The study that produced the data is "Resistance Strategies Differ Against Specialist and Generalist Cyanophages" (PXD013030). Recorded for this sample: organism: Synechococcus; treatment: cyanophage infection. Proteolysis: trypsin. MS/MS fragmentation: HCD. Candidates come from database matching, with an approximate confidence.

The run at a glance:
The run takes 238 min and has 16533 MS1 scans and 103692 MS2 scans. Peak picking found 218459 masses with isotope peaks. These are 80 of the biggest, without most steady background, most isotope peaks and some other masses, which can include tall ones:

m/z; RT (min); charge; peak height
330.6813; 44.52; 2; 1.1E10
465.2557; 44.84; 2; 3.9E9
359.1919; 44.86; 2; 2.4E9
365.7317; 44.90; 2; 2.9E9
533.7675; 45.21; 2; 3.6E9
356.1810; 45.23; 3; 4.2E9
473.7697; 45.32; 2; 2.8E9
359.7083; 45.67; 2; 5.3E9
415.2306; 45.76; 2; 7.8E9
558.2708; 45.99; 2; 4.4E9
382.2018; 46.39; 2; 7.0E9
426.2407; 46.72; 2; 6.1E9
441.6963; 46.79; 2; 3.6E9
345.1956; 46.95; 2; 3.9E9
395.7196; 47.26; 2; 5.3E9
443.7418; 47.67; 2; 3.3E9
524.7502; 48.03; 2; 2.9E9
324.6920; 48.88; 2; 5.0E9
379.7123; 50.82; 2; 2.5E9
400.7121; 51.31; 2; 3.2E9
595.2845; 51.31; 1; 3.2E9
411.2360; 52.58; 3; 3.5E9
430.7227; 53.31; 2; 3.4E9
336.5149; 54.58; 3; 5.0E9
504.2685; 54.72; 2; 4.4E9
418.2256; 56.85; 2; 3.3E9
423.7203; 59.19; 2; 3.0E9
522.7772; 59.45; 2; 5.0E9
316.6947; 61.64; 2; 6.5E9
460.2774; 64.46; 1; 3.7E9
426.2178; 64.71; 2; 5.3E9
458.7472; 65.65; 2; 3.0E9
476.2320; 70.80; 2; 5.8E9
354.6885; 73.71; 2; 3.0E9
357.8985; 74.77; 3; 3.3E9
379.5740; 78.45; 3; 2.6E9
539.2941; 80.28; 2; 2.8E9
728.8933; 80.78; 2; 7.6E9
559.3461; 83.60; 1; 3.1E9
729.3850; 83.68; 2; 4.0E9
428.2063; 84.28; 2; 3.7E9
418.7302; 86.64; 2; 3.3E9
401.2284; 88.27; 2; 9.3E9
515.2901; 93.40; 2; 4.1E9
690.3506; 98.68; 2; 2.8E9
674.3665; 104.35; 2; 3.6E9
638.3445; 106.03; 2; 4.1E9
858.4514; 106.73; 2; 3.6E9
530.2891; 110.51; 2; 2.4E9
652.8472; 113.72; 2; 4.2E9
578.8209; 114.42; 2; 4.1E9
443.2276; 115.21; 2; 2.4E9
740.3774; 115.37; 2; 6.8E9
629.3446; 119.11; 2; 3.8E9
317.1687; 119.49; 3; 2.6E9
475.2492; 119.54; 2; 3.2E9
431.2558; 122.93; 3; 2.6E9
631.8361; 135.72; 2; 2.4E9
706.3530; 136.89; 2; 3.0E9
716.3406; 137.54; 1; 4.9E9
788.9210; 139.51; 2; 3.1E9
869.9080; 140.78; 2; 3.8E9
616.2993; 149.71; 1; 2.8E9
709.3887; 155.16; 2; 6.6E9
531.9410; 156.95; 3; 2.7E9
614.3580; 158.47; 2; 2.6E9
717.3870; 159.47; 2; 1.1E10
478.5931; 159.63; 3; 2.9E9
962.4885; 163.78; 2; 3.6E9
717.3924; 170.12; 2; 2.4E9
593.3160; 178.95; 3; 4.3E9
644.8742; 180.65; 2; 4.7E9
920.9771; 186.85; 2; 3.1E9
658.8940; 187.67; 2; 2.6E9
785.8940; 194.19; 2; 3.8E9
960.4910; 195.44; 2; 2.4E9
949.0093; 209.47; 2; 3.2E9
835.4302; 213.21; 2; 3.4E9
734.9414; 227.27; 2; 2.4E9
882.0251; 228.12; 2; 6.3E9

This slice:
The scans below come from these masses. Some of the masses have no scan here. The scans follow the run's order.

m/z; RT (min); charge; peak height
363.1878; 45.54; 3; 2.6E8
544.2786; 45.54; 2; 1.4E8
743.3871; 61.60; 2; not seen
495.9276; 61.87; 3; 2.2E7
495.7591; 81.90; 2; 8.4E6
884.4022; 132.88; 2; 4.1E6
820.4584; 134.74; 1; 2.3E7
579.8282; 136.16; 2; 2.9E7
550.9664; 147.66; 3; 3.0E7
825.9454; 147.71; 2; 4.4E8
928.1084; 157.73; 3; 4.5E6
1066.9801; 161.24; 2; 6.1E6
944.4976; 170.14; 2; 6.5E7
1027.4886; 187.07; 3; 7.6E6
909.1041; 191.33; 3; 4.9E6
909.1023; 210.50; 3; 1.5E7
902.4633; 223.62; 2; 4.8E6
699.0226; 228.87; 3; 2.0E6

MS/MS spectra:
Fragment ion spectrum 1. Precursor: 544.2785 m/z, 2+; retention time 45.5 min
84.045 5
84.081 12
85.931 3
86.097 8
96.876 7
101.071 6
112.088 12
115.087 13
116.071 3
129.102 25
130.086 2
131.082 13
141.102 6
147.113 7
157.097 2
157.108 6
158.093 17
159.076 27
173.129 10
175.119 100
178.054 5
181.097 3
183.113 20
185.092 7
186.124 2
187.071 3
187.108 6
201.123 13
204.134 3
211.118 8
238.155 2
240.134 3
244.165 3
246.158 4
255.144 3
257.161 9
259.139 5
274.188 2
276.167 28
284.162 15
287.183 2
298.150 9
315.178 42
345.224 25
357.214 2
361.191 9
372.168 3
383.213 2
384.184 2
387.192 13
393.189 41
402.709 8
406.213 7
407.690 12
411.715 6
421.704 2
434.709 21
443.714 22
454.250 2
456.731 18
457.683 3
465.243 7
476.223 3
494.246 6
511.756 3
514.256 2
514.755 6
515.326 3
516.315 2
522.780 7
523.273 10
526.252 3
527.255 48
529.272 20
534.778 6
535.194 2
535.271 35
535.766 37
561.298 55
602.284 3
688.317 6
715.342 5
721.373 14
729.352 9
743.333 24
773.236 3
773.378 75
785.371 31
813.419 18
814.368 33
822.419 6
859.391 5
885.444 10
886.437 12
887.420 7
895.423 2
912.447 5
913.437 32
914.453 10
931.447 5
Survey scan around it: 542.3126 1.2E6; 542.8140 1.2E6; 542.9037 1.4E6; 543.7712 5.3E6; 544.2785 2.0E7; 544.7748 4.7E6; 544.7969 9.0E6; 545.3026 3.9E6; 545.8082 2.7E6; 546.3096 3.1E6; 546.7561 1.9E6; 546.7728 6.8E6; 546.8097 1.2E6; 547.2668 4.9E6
Match: SARPDSEAVR (near certain)
Peak annotations: y1 +R (175.119) | y2 +V (274.188) | y3 +A (345.224) | y5 +SE (561.298) | y7 +PD (773.378) | y7^2+ (387.192) | y8^2+ +R (465.243) | b2 +SA (159.076) | b3 +R (315.178) | b5 +PD (527.255) | b7 +SE (743.333) | b7^2+ (372.168) | b8 +A (814.368) | b8^2+ (407.690) | b9 +V (913.437) | y1-18 (157.108) | y1-17 (158.093) | y2-17 (257.161) | y8-17 (912.447) | y8-17^2+ (456.731) | b3-17 (298.150) | b9-18 (895.423) | a2 (131.082) | a3 (287.183) | a7 (715.342) | a9 (885.444) | p-18^2+ (535.271) | p-17^2+ (535.766) | immonium E-18 (84.045) | immonium R-17 (112.088)

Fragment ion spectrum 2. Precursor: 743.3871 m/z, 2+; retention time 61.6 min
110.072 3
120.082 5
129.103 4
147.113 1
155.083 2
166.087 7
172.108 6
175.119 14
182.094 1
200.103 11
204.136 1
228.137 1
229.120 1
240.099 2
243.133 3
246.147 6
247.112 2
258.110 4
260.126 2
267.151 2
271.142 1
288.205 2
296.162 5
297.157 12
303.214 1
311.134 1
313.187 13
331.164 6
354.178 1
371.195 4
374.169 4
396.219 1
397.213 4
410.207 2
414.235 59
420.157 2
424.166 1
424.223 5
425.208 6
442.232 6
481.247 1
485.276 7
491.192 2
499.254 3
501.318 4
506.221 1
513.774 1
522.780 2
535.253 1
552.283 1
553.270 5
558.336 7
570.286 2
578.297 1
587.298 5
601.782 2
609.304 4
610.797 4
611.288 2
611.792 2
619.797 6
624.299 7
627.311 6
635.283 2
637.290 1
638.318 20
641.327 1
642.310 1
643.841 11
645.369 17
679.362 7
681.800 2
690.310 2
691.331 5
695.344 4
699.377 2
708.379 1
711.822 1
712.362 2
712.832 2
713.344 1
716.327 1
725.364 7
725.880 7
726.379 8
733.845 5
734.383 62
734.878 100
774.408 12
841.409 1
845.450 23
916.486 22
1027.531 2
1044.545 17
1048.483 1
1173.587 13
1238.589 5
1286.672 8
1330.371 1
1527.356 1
Match: QALEQAAESGPTKR (near certain)
Peak annotations: y1 +R (175.119) | y2 +K (303.214) | y4 +PT (501.318) | y5 +G (558.336) | y6 +S (645.369) | y7 +E (774.408) | y8 +A (845.450) | y9 +A (916.486) | y10 +Q (1044.545) | y10^2+ (522.780) | y11 +E (1173.587) | y11^2+ (587.298) | y12 +L (1286.672) | y12^2+ (643.841) | y13^2+ +A (679.362) | b2 +QA (200.103) | b3 +L (313.187) | b4 +E (442.232) | b5 +Q (570.286) | b6 +A (641.327) | b7 +A (712.362) | b8 +E (841.409) | y10-18^2+ (513.774) | y11-18^2+ (578.297) | b2-18 (182.094) | b3-17 (296.162) | b4-18 (424.223) | b4-17 (425.208) | b5-18 (552.283) | b5-17 (553.270) | b6-17 (624.299) | b7-17 (695.344) | a2 (172.108) | a4 (414.235) | p-18^2+ (734.383) | p-17^2+ (734.878) | internal-GP (155.083) | internal-EQ-18 (240.099) | internal-LE (243.133) | internal-EQ (258.110) | internal-QAA (271.142) | internal-LEQ (371.195)

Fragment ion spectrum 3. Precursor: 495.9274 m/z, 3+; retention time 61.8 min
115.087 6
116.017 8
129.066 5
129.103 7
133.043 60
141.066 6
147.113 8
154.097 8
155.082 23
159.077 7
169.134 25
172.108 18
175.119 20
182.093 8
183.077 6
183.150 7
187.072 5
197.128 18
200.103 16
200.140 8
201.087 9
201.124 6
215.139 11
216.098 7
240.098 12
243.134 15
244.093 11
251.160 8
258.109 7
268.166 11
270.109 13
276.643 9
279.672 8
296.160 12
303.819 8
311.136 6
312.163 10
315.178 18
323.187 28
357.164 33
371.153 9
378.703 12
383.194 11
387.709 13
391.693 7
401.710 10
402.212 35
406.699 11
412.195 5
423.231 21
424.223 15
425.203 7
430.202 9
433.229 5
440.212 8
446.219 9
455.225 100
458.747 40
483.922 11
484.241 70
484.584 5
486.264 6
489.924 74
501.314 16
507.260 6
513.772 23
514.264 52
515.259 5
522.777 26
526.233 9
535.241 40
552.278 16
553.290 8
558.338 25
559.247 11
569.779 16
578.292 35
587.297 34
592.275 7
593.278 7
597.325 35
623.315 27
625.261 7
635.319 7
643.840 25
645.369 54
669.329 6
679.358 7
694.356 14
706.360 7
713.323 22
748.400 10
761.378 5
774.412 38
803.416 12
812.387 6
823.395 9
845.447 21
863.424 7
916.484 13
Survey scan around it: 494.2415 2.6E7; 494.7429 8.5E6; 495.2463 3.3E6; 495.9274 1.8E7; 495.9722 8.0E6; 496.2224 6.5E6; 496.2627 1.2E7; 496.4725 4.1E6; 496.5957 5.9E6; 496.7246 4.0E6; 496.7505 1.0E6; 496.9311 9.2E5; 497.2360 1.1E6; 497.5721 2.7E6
Same neutral mass as scan 2, in a different charge state and at about the same time. Recurring here: that scan's y6, y7, y8, y9, y10^2+, y11^2+, y12^2+ and y13^2+.
Match: QALEQAAESGPTKR (near certain)
Peak annotations: y1 +R (175.119) | y4 +PTK (501.314) | y4^2+ (251.160) | y5 +G (558.338) | y5^2+ (279.672) | y6 +S (645.369) | y6^2+ (323.187) | y7 +E (774.412) | y7^2+ (387.709) | y8 +A (845.447) | y8^2+ (423.231) | y9 +A (916.484) | y9^2+ (458.747) | y10^2+ +Q (522.777) | y11^2+ +E (587.297) | y12^2+ +L (643.840) | y13^2+ +A (679.358) | b2 +QA (200.103) | y7-18^2+ (378.703) | y10-18^2+ (513.772) | y10-17^2+ (514.264) | y11-18^2+ (578.292) | b2-18 (182.093) | b2-17 (183.077) | b3-17 (296.160) | b4-18 (424.223) | b4-17 (425.203) | b5-18 (552.278) | b6-18 (623.315) | b7-18 (694.356) | b8-18 (823.395) | a2 (172.108) | p-18^3+ (489.924) | internal-GP (155.082) | internal-AE (201.087) | internal-LE-28 (215.139) | internal-EQ-18 (240.098) | internal-LE (243.134) | internal-EQ (258.109)

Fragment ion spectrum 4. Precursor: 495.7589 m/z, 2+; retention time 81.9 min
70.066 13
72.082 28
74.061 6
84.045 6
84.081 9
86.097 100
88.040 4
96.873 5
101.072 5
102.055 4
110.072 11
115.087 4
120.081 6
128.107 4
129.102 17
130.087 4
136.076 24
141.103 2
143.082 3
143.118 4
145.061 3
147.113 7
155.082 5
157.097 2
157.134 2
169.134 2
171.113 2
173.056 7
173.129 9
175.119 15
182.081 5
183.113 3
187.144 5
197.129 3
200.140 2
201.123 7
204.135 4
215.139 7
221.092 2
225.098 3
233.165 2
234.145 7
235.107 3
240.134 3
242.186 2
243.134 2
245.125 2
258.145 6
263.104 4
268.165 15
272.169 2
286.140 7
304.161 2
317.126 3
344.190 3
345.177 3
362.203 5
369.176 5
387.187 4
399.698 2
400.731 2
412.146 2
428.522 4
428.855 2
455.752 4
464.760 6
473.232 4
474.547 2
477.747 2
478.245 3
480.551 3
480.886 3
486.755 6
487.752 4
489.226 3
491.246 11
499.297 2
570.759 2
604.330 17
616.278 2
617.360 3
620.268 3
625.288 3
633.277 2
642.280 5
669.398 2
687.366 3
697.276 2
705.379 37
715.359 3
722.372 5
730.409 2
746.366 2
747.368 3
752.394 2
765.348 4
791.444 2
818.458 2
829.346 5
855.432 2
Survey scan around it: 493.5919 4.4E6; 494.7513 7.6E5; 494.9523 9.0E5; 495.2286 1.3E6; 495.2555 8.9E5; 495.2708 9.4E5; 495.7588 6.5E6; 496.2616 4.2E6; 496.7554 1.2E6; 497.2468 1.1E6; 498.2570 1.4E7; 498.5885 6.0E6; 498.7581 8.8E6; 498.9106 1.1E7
Match: DGLTLEQSK (near certain)
Peak annotations: y1 +K (147.113) | y2 +S (234.145) | y3 +Q (362.203) | y4 +E (491.246) | y5 +L (604.330) | y6 +T (705.379) | y7 +L (818.458) | b2 +DG (173.056) | b3 +L (286.140) | b4 +T (387.187) | y1-18 (129.102) | y1-17 (130.087) | y3-18 (344.190) | y3-17 (345.177) | y4-18 (473.232) | y6-18 (687.366) | y7-18^2+ (400.731) | b4-18 (369.176) | a1 (88.040) | a2 (145.061) | a3 (258.145) | p-18^2+ (486.755) | internal-GL-28 (143.118) | internal-GL (171.113) | internal-LT-28 (187.144) | internal-LT-18 (197.129) | internal-LT (215.139) | internal-LE (243.134) | immonium T (74.061) | immonium E-18 (84.045) | immonium K-17 (84.081) | immonium L/I (86.097) | immonium Q (101.072) | immonium E (102.055)

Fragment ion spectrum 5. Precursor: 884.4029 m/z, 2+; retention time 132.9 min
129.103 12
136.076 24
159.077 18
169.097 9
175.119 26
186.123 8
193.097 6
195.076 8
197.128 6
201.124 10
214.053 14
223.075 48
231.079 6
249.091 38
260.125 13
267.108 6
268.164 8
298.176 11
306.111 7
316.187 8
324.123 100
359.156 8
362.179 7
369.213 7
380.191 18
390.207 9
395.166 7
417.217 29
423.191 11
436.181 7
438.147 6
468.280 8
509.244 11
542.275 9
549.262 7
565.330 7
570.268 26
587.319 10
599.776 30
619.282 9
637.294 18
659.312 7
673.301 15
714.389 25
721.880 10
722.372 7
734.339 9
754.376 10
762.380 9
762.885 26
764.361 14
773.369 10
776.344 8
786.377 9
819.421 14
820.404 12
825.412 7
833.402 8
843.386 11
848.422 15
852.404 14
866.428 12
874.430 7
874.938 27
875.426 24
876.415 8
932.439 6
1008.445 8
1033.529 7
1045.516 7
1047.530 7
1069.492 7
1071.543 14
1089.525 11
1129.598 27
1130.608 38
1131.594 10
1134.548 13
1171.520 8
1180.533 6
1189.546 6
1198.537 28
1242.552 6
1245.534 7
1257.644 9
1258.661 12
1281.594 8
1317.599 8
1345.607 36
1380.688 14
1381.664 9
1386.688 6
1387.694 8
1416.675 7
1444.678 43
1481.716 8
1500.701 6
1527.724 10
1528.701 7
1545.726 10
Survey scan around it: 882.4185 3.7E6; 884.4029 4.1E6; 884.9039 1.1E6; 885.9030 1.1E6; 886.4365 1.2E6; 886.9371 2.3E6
Match: TM(ox)ALHPSVSEEFVTM(ox)G (very likely)
Peak annotations: y2 +M(ox)G (223.075) | y3 +T (324.123) | y4 +V (423.191) | b2 +TM(ox) (249.091) | b5 +ALH (570.268) | b10 (1069.492) | b11 +E (1198.537) | b11^2+ (599.776) | b12 +F (1345.607) | b12^2+ (673.301) | b13 +V (1444.678) | b14 +T (1545.726) | b14^2+ (773.369) | y2-64 (159.077) | y3-64 (260.125) | y3-18 (306.111) | b2-18 (231.079) | b4-64 (369.213) | b11-64 (1134.548) | b11-18 (1180.533) | b13-64 (1380.688) | b14-18 (1527.724) | b14-18^2+ (764.361) | a5 (542.275) | a13 (1416.675) | p-64^2+ (852.404)

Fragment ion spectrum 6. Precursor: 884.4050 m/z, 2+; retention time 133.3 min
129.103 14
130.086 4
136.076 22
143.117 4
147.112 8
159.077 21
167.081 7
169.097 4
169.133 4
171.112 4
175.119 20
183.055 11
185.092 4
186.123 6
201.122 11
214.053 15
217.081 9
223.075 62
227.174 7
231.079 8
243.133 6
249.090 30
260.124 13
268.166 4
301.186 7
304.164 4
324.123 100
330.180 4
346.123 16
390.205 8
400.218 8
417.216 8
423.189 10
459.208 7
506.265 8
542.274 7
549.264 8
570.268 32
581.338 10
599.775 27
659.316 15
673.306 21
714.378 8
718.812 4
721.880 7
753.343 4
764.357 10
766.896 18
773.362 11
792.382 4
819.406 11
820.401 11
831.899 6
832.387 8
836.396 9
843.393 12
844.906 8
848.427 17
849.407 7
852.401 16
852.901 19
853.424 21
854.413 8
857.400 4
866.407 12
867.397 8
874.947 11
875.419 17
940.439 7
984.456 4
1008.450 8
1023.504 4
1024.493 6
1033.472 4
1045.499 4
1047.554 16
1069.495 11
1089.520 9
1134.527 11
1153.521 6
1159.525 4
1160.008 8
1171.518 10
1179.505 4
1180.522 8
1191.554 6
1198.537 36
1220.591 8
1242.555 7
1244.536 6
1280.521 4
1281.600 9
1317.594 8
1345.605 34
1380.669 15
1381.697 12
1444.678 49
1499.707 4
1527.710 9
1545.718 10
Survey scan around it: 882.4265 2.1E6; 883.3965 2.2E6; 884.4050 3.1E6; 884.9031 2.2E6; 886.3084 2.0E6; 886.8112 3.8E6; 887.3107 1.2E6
Same precursor as scan 5 and at about the same time. The peaks in common include scan 5's b12, b12^2+, b13, b14, b14^2+, y2, y3 and y4.
Match: TM(ox)ALHPSVSEEFVTM(ox)G (near certain)
Peak annotations: y2 +M(ox)G (223.075) | y3 +T (324.123) | y4 +V (423.189) | b2 +TM(ox) (249.090) | b5 +ALH (570.268) | b8 +PSV (853.424) | b9 +S (940.439) | b10 +E (1069.495) | b11 +E (1198.537) | b11^2+ (599.775) | b12 +F (1345.605) | b12^2+ (673.306) | b13 +V (1444.678) | b14 +T (1545.718) | b14^2+ (773.362) | y2-64 (159.077) | y3-64 (260.124) | y11-64 (1134.527) | b2-64 (185.092) | b2-18 (231.079) | b11-18 (1180.522) | b12-64 (1281.600) | b13-64 (1380.669) | b14-18 (1527.710) | b14-18^2+ (764.357) | a5 (542.274) | p-64^2+ (852.401) | internal-VT (201.122) | internal-SE (217.081) | internal-SEE (346.123) | p-64^2+ iso1 (852.901)

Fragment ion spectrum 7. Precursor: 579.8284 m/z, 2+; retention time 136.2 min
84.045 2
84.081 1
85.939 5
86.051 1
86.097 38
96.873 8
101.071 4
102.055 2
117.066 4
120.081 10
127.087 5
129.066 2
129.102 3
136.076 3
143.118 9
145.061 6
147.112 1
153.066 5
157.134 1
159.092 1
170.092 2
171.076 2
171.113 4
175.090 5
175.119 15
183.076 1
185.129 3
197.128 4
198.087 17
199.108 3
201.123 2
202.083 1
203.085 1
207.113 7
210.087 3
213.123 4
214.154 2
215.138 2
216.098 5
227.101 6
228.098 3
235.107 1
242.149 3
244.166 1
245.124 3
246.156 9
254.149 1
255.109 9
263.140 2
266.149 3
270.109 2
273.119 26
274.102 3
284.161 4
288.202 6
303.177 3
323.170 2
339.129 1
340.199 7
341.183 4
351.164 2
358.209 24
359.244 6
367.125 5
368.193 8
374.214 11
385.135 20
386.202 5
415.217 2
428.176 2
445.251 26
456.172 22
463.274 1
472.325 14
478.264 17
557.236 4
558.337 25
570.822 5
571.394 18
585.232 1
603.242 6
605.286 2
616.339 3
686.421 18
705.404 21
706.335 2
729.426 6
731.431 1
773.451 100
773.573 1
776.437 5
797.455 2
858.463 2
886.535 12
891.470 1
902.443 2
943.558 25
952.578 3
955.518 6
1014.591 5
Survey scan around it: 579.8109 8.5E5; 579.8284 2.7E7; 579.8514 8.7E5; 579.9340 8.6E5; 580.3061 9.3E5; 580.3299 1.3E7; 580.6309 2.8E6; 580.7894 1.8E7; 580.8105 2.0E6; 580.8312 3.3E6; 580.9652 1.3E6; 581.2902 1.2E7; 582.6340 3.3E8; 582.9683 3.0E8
Match: GSAGISDVLIAR (near certain)
Peak annotations: y1 +R (175.119) | y2 +A (246.156) | y3 +I (359.244) | y4 +L (472.325) | y5 +V (571.394) | y6 +D (686.421) | y7 +S (773.451) | y8 +I (886.535) | y9 +G (943.558) | y10 +A (1014.591) | b2 +GS (145.061) | b3 +A (216.098) | b4 +G (273.119) | b5 +I (386.202) | y9-18^2+ (463.274) | b3-18 (198.087) | b4-18 (255.109) | b5-18 (368.193) | a2 (117.066) | a4 (245.124) | a5 (358.209) | p-18^2+ (570.822) | internal-AG-28 (101.071) | internal-AG (129.066) | internal-GI-28 (143.118) | internal-IA-28 (157.134) | internal-GI (171.113) | internal-IA (185.129) | internal-IS (201.123) | internal-AGI (242.149) | internal-ISDV (415.217) | immonium L/I (86.097)

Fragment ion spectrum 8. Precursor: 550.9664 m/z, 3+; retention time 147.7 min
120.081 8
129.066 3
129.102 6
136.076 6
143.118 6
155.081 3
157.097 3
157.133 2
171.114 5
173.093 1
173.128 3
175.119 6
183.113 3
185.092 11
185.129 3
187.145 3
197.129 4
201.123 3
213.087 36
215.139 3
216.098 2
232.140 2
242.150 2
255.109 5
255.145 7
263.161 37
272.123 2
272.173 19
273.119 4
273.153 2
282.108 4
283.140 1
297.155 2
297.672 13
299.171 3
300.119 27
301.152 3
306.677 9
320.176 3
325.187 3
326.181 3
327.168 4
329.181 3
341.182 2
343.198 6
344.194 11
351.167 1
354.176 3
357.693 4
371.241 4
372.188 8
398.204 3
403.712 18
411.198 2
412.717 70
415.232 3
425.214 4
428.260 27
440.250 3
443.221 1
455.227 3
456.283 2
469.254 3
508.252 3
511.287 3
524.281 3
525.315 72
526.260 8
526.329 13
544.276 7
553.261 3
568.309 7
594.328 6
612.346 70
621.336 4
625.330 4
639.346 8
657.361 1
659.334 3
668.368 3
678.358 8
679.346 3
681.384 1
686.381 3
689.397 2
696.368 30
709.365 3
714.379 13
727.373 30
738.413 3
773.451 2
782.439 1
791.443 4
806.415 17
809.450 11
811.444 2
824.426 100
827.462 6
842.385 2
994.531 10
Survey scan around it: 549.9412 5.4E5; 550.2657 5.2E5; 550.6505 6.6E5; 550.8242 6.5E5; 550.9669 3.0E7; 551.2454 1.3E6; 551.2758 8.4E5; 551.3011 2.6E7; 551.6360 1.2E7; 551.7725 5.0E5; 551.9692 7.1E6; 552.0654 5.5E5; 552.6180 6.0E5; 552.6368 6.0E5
Match: AGSGVATLGLPDSPGVPR (near certain)
Peak annotations: y1 +R (175.119) | y2 +P (272.173) | y3 +V (371.241) | y4 +G (428.260) | y5 +P (525.315) | y5^2+ (263.161) | y6 +S (612.346) | y6^2+ (306.677) | y7 +D (727.373) | y8 +P (824.426) | y8^2+ (412.717) | y9^2+ +L (469.254) | y10 +G (994.531) | b2 +AG (129.066) | b3 +S (216.098) | b4 +G (273.119) | b5 +V (372.188) | b6 +A (443.221) | b7 +T (544.276) | b8 +L (657.361) | b9 +G (714.379) | b10 +L (827.462) | y2-17 (255.145) | y6-18^2+ (297.672) | y7-18 (709.365) | y8-18 (806.415) | y8-18^2+ (403.712) | b4-18 (255.109) | b5-18 (354.176) | b6-18 (425.214) | b7-18 (526.260) | b8-18 (639.346) | b9-18 (696.368) | b10-18 (809.450) | a5 (344.194) | a6 (415.232) | a9 (686.381) | internal-GV-28 (129.102) | internal-VA-28 (143.118) | internal-PG (155.081) | internal-GV (157.097) | internal-VA (171.114) | internal-AT (173.093) | internal-SP (185.092) | internal-TL-28 (187.145) | internal-VP (197.129) | internal-PD (213.087) | internal-TL (215.139) | internal-PDS-18 (282.108) | internal-PDS (300.119) | internal-GSGV (301.152) | internal-GVAT (329.181) | internal-SPGV (341.182) | internal-ATLG (343.198) | internal-PDSPGV (553.261)

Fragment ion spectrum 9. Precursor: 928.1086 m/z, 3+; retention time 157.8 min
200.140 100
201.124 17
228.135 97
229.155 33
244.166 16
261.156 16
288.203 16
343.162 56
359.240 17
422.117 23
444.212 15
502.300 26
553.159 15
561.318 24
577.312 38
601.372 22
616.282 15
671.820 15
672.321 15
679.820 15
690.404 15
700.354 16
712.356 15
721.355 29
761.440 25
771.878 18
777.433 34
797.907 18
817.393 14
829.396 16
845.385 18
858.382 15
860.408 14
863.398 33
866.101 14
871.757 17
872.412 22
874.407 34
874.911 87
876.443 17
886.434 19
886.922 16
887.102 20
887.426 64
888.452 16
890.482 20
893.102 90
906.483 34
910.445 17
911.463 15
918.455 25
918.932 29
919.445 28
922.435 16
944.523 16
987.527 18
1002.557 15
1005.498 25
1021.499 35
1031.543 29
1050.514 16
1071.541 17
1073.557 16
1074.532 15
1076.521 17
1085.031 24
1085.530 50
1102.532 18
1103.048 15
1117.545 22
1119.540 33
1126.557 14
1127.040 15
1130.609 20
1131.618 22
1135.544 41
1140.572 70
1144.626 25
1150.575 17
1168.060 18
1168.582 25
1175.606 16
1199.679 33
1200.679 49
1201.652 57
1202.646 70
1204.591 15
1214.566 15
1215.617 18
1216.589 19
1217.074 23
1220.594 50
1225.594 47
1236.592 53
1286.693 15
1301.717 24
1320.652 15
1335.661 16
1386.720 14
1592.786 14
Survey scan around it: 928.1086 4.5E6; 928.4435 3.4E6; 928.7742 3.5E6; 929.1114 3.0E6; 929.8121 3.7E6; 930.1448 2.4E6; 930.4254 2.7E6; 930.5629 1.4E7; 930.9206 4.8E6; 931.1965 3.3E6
Match: no peptide assigned

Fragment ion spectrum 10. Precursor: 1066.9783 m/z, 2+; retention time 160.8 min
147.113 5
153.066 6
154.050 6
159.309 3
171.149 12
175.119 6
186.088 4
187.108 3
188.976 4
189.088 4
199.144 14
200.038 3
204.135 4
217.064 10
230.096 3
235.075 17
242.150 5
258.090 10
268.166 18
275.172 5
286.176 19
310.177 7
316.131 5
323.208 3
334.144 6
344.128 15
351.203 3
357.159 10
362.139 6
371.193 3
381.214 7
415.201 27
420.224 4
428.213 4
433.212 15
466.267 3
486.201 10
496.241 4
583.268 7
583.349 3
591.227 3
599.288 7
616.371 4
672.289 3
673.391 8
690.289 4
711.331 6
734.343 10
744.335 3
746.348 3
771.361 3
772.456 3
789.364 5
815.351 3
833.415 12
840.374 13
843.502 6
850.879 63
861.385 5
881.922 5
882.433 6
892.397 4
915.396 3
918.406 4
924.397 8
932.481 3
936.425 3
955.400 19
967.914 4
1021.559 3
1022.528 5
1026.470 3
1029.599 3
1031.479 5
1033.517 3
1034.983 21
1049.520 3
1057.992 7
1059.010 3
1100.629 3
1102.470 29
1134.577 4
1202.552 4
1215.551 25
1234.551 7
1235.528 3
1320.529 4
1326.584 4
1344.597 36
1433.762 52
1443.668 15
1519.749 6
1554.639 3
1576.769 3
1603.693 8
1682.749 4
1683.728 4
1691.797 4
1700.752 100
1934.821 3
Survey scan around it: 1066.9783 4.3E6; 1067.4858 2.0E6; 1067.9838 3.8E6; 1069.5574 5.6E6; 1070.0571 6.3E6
Match: VVSM(ox)PC(cam)VELFDEQSDAYK (near certain)
Peak annotations: y1 +K (147.113) | y2 +Y (310.177) | y3 +A (381.214) | y4 +D (496.241) | y5 +S (583.268) | y6 +Q (711.331) | y7 +E (840.374) | y8 +D (955.400) | y9 +F (1102.470) | y10 +L (1215.551) | y11 +E (1344.597) | y12 +V (1443.668) | y13 +C(cam) (1603.693) | y14 +P (1700.752) | y14^2+ (850.879) | y15^2+ +M(ox) (924.397) | y16 +S (1934.821) | y16^2+ (967.914) | b2 +VV (199.144) | b3 +S (286.176) | b4 +M(ox) (433.212) | b6 +PC(cam) (690.289) | b7 +V (789.364) | b8 +E (918.406) | y11-18 (1326.584) | y14-18 (1682.749) | y14-17 (1683.728) | y15-64^2+ (892.397) | y15-18^2+ (915.396) | b3-18 (268.166) | b4-18 (415.201) | b5-64 (466.267) | b6-18 (672.289) | b7-18 (771.361) | a2 (171.149) | p-64^2+ (1034.983) | internal-VS (187.108) | internal-SM(ox)-18 (217.064) | internal-PC(cam)-28 (230.096) | internal-SM(ox) (235.075) | internal-PC(cam) (258.090) | internal-VSM(ox)-18 (316.131) | internal-VSM(ox) (334.144) | internal-PC(cam)V (357.159) | internal-PC(cam)VE (486.201) | internal-PC(cam)VEL (599.288)

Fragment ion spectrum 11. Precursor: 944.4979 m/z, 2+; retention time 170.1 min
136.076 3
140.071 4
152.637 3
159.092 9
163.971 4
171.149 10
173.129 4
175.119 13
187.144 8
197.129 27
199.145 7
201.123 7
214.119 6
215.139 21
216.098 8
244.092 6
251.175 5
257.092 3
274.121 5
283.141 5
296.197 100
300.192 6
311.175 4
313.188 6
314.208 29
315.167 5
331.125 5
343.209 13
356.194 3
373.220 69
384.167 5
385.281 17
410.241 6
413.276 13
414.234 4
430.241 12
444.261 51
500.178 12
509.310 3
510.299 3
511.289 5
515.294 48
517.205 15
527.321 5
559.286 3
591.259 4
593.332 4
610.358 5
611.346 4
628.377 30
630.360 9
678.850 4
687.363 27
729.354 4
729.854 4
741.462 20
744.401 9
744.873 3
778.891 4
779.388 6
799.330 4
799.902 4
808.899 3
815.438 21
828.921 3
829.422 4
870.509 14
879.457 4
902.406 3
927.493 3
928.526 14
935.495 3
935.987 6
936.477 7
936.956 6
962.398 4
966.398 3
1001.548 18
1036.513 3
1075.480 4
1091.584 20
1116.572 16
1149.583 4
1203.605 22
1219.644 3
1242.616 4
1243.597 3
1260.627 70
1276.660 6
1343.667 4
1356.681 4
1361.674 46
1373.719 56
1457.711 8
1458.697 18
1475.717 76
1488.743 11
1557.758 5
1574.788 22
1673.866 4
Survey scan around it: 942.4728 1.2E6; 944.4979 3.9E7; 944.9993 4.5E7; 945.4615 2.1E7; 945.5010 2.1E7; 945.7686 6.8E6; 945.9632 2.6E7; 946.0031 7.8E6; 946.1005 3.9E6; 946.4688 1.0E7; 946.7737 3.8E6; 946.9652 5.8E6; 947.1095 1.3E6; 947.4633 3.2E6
Match: LTVVNTGSDMELLAAPTR (near certain)
Peak annotations: y1 +R (175.119) | y3 +PT (373.220) | y4 +A (444.261) | y5 +A (515.294) | y7 +LL (741.462) | y8 +E (870.509) | y9 +M (1001.548) | y10 +D (1116.572) | y11 +S (1203.605) | y13 +TG (1361.674) | y14 +N (1475.717) | y15 +V (1574.788) | y16 +V (1673.866) | b2 +LT (215.139) | b3 +V (314.208) | b4 +V (413.276) | b5 +N (527.321) | b12 (1260.627) | y3-17 (356.194) | y13-18 (1343.667) | y14-18 (1457.711) | y14-17 (1458.697) | y14-18^2+ (729.354) | y14-17^2+ (729.854) | y15-17 (1557.758) | y15-18^2+ (778.891) | y15-17^2+ (779.388) | y16-17^2+ (828.921) | b2-18 (197.129) | b3-18 (296.197) | b5-18 (509.310) | b5-17 (510.299) | b6-18 (610.358) | b6-17 (611.346) | b12-18 (1242.616) | b12-17 (1243.597) | b13-17 (1356.681) | a2 (187.144) | a4 (385.281) | p-18^2+ (935.495) | p-17^2+ (935.987) | internal-VV-28 (171.149) | internal-TV-28 (173.129) | internal-VV (199.145) | internal-TV (201.123) | internal-VN (214.119) | internal-NT (216.098) | internal-TVV (300.192) | internal-VVN (313.188) | internal-VNT (315.167) | internal-TVVN (414.234) | y16-17^2+ iso1 (829.422)
Further peaks fit a co-eluting peptide: WSQDPGQYIANSLSPAR [z=2] - b2 (274.121) | y3 (343.209) | y4 (430.241) | b4 (517.205) | y6 (630.360) | y7 (744.401) | y8 (815.438) | y9 (928.526) | b8 (962.398) | b9 (1075.480) | y10 (1091.584) | y11 (1219.644) | y12 (1276.660) | y13 (1373.719) | y14 (1488.743)

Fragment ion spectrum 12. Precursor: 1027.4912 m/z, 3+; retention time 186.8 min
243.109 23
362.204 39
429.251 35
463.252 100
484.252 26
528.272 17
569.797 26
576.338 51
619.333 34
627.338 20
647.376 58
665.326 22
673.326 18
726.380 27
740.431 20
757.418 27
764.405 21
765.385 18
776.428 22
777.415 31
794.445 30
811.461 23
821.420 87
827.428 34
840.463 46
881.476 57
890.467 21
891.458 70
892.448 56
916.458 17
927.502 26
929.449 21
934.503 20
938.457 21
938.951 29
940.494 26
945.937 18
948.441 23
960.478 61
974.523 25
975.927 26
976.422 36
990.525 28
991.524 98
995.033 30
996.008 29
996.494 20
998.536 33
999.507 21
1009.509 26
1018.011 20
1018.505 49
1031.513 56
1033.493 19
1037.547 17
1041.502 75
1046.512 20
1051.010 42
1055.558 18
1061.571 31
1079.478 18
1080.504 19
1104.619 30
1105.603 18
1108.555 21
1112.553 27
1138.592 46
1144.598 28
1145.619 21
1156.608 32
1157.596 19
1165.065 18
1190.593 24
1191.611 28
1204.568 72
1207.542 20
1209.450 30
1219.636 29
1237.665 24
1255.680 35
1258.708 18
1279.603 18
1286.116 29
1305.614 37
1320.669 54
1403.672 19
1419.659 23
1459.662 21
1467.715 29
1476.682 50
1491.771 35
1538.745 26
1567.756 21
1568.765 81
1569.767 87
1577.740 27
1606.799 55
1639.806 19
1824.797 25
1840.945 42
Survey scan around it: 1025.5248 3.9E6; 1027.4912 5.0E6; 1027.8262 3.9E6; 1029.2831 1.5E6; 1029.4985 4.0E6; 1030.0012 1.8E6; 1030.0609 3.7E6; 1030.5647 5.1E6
Match: FPLAPSNISAGTVSC(cam)TGNTYC(cam)SFALTNTK isolated at M+1 (near certain)
Peak annotations: y3 +NTK (362.204) | y4 +T (463.252) | y5 +L (576.338) | y6 +A (647.376) | y7 +F (794.445) | y8 +S (881.476) | y9 +C(cam) (1041.502) | y10 +Y (1204.568) | y11 +T (1305.614) | y12 +N (1419.659) | y13 +G (1476.682) | y14 +T (1577.740) | y16 +SC(cam) (1824.797) | b4 (429.251) | b8 (840.463) | b9 +S (927.502) | b10 +A (998.536) | b11 +G (1055.558) | b12 +T (1156.608) | b13 +V (1255.680) | y7-18 (776.428) | y7-17 (777.415) | y13-17 (1459.662) | b11-18 (1037.547) | b12-18 (1138.592) | b13-18 (1237.665)

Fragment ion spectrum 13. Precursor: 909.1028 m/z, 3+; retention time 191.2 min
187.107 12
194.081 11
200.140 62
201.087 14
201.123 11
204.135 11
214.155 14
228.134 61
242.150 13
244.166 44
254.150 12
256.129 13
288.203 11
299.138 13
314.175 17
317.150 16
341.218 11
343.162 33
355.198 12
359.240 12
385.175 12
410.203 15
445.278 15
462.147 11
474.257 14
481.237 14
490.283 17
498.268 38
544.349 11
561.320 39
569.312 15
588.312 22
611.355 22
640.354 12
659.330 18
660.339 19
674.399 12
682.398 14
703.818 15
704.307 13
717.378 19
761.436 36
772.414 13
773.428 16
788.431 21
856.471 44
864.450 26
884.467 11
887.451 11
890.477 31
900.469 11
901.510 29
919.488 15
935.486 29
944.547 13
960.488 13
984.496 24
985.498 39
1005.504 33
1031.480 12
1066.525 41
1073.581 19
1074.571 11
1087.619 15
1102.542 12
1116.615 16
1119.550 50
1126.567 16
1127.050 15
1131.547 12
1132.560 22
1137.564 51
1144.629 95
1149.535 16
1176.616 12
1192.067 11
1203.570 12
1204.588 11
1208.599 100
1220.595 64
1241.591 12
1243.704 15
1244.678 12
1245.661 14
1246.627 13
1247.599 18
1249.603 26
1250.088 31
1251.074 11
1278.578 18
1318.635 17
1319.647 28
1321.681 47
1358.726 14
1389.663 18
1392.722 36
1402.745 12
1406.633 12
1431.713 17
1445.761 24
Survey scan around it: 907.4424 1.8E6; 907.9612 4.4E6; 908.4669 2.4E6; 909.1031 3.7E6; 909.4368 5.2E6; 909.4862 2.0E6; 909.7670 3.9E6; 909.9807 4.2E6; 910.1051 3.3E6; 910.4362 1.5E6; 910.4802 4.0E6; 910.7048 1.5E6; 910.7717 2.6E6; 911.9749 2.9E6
Match: NLDMSM(ox)VDKVEQVTNDESIAMALR (very likely) or NLDM(ox)SMVDKVEQVTNDESIAMALR (long shot)
The peaks do not settle the modification site.
Peak annotations, taking the likeliest candidate: y2 +LR (288.203) | y3 +A (359.240) | y4 +M (490.283) | y5 +A (561.320) | y6 +I (674.399) | y7 +S (761.436) | y8 +E (890.477) | y9 +D (1005.504) | y10 +N (1119.550) | y11 +T (1220.595) | y12 +V (1319.647) | y12^2+ (660.339) | y20^2+ (1126.567) | y21^2+ +M (1192.067) | y22^2+ +D (1249.603) | b2 +NL (228.134) | b3 +D (343.162) | b10 (1149.535) | b11 +E (1278.578) | b12 +Q (1406.633) | b12^2+ (703.818) | y11-17 (1203.570) | a2 (200.140)
Further peaks fit a co-eluting peptide: IGGAQAIAAMAFGTESVPK [z=2] - y2 (244.166) | b6 (498.268) | b7 (611.355) | y7 (717.378) | y8 (864.450) | b10 (884.467) | y9 (935.486) | y10 (1066.525) | y11 (1137.564) | y12 (1208.599) | y13 (1321.681) | y14 (1392.722)

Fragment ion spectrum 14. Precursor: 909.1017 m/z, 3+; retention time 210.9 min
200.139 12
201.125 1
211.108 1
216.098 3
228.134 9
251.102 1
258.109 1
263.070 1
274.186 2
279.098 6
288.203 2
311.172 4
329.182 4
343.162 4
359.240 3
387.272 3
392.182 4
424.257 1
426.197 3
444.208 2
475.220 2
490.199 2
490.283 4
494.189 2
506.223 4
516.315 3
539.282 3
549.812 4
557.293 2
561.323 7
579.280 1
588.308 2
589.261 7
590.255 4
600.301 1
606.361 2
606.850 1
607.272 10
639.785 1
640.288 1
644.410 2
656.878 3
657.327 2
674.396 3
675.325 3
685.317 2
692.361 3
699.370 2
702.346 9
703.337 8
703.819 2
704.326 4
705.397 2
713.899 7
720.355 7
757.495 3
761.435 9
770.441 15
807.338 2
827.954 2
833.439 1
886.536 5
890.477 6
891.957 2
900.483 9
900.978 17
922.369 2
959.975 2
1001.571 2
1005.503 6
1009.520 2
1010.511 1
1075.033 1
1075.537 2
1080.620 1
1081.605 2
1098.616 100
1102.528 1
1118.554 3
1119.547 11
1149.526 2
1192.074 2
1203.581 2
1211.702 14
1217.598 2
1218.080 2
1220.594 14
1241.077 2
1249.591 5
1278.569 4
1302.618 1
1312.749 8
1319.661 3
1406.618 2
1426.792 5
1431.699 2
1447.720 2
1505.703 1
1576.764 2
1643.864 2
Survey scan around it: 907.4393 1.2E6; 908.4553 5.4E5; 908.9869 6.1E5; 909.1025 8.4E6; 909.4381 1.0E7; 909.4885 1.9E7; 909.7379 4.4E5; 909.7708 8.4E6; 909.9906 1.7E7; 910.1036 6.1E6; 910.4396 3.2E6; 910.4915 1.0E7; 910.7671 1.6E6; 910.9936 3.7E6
The same precursor as scan 13, but 20 min later. A modification may sit on another residue here, which would move the fragments between the two sites. The peaks in common include that scan's y7, y8, y9, y10, y11, y12, y21^2+ and y22^2+.
Match: NLDM(ox)SMVDKVEQVTNDESIAMALR (near certain)
Peak annotations: y2 +LR (288.203) | y3 +A (359.240) | y4 +M (490.283) | y5 +A (561.323) | y6 +I (674.396) | y7 +S (761.435) | y8 +E (890.477) | y9 +D (1005.503) | y10 +N (1119.547) | y11 +T (1220.594) | y12 +V (1319.661) | y13 +Q (1447.720) | y14 +E (1576.764) | y17^2+ +DKV (959.975) | y18^2+ +V (1009.520) | y19^2+ +M (1075.033) | y20^2+ +S (1118.554) | y21^2+ +M(ox) (1192.074) | y22^2+ +D (1249.591) | b2 +NL (228.134) | b3 +D (343.162) | b4 +M(ox) (490.199) | b7 +SMV (807.338) | b8 +D (922.369) | b10 +KV (1149.526) | b11 +E (1278.569) | b11^2+ (639.785) | b12 +Q (1406.618) | b12^2+ (703.819) | b13 +V (1505.703) | y10-17 (1102.528) | y11-17 (1203.581) | y22-17^2+ (1241.077) | b2-17 (211.108) | b4-64 (426.197) | a2 (200.139) | internal-QVT-18 (311.172) | internal-QVT (329.182) | b11^2+ iso1 (640.288) | b12^2+ iso1 (704.326) | y19^2+ iso1 (1075.537)
Further peaks fit a co-eluting peptide: YDLNTLPDELKELVR [z=2] - y2 (274.186) | b2 (279.098) | y3 (387.272) | b3 (392.182) | b4 (506.223) | y4 (516.315) | b5 (607.272) | y5 (644.410) | b6 (720.355) | y6 (757.495) | y7 (886.536) | y9 (1098.616) | y10 (1211.702) | y11 (1312.749) | y12 (1426.792) | b12 (1431.699) | b14 (1643.864)

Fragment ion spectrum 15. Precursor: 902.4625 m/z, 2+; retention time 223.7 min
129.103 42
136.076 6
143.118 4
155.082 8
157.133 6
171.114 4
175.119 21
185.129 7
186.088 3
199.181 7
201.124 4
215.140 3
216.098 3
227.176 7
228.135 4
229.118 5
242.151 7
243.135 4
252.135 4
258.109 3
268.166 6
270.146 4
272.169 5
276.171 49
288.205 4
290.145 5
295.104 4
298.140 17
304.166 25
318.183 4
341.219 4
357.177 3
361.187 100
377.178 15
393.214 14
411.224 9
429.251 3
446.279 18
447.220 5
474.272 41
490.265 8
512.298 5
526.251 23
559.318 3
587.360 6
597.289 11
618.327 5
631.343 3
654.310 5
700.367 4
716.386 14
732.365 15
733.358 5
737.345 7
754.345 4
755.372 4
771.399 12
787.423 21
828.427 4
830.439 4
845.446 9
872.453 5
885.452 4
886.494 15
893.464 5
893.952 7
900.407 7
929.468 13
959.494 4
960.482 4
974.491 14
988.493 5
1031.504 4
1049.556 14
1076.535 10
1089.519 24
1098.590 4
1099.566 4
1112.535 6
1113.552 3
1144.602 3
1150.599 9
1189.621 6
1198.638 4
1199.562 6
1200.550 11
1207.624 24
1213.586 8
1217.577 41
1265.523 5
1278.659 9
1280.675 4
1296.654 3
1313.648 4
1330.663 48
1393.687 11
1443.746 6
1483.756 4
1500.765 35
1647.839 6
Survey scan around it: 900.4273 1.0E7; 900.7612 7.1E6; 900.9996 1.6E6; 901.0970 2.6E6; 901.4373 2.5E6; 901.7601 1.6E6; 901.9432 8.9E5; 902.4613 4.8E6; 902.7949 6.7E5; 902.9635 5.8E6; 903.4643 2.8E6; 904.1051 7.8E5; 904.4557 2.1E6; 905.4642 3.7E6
Match: (cam)-VFGIIQDELNQLSDR (very likely)
Peak annotations: y1 +R (175.119) | y2 +D (290.145) | y3 +S (377.178) | y4 +L (490.265) | y5 +Q (618.327) | y6 +N (732.365) | y7 +L (845.446) | y8 +E (974.491) | y9 +D (1089.519) | y10 +Q (1217.577) | y11 +I (1330.663) | y12 +I (1443.746) | y13 +G (1500.765) | y14 +F (1647.839) | b2 +(cam)-VF (304.166) | b3 +G (361.187) | b4 +I (474.272) | b5 +I (587.360) | b7 +QD (830.439) | y7-17 (828.427) | y10-18 (1199.562) | y10-17 (1200.550) | b11-18 (1296.654) | a1 (129.103) | a2 (276.171) | a4 (446.279) | p-18^2+ (893.464) | p-17^2+ (893.952) | internal-GI-28 (143.118) | internal-GI (171.114) | internal-II-28 (199.181) | internal-LS (201.124) | internal-EL-28 (215.140) | internal-II (227.176) | internal-LN (228.135) | internal-IQ (242.151) | internal-EL (243.135) | internal-FGI (318.183) | internal-IQD (357.177)

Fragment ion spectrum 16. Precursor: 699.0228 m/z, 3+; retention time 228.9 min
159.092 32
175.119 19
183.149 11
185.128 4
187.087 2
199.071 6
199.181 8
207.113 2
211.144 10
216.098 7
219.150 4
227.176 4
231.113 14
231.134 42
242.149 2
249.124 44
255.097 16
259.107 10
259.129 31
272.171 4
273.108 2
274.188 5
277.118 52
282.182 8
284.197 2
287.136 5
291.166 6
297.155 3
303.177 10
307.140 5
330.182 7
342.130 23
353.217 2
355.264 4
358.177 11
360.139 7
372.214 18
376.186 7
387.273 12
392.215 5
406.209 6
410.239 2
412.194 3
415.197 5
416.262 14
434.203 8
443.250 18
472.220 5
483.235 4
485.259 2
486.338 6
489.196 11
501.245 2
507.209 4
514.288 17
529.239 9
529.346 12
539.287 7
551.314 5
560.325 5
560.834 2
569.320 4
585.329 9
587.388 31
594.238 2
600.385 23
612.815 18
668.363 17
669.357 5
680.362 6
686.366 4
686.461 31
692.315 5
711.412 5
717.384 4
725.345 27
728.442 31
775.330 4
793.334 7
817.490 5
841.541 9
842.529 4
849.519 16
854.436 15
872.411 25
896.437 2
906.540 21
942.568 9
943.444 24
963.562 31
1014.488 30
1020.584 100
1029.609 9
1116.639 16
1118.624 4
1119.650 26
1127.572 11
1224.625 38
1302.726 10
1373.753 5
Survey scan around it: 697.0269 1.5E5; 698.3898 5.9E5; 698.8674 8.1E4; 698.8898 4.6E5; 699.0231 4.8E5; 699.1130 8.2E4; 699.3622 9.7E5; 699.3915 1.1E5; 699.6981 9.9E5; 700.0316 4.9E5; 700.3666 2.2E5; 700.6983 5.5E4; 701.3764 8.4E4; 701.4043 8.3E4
Match: (ac)-TESFSQAWSSTLQALLQR (near certain)
Peak annotations: y1 +R (175.119) | y2 +Q (303.177) | y3 +L (416.262) | y4 +L (529.346) | y5 +A (600.385) | y6 +Q (728.442) | y8 +TL (942.568) | y9 +S (1029.609) | y10 +S (1116.639) | y11 +W (1302.726) | y12 +A (1373.753) | b2 +(ac)-TE (273.108) | b3 +S (360.139) | b4 +F (507.209) | b5 +S (594.238) | b7 +QA (793.334) | y6-17 (711.412) | b2-18 (255.097) | b3-18 (342.130) | b4-18 (489.196) | b7-18 (775.330) | internal-SQA (287.136) | internal-FSQA (434.203) | immonium W (159.092)
Further peaks fit a co-eluting peptide: EFVGGGYVTVLVR [z=2] - y2 (274.188) | b2 (277.118) | b3 (376.186) | y3 (387.273) | y4 (486.338) | y5 (587.388) | y6 (686.461) | y7 (849.519) | y8 (906.540) | y9 (963.562) | y10 (1020.584) | y11 (1119.650)

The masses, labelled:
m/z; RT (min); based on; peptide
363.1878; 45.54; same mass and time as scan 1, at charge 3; SARPDSEAVR
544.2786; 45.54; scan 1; SARPDSEAVR
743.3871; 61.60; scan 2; QALEQAAESGPTKR
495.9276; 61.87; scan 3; QALEQAAESGPTKR
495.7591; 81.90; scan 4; DGLTLEQSK
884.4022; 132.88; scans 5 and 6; TM(ox)ALHPSVSEEFVTM(ox)G
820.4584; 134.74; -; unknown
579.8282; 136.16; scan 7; GSAGISDVLIAR
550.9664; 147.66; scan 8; AGSGVATLGLPDSPGVPR
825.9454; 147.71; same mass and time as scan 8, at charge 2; AGSGVATLGLPDSPGVPR
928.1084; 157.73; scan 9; unknown
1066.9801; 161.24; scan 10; VVSM(ox)PC(cam)VELFDEQSDAYK
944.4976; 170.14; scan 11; LTVVNTGSDMELLAAPTR
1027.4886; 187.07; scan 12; FPLAPSNISAGTVSC(cam)TGNTYC(cam)SFALTNTK isolated at M+1
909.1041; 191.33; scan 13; NLDMSM(ox)VDKVEQVTNDESIAMALR (site uncertain)
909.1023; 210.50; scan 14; NLDM(ox)SMVDKVEQVTNDESIAMALR
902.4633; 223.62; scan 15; (cam)-VFGIIQDELNQLSDR
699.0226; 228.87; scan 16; (ac)-TESFSQAWSSTLQALLQR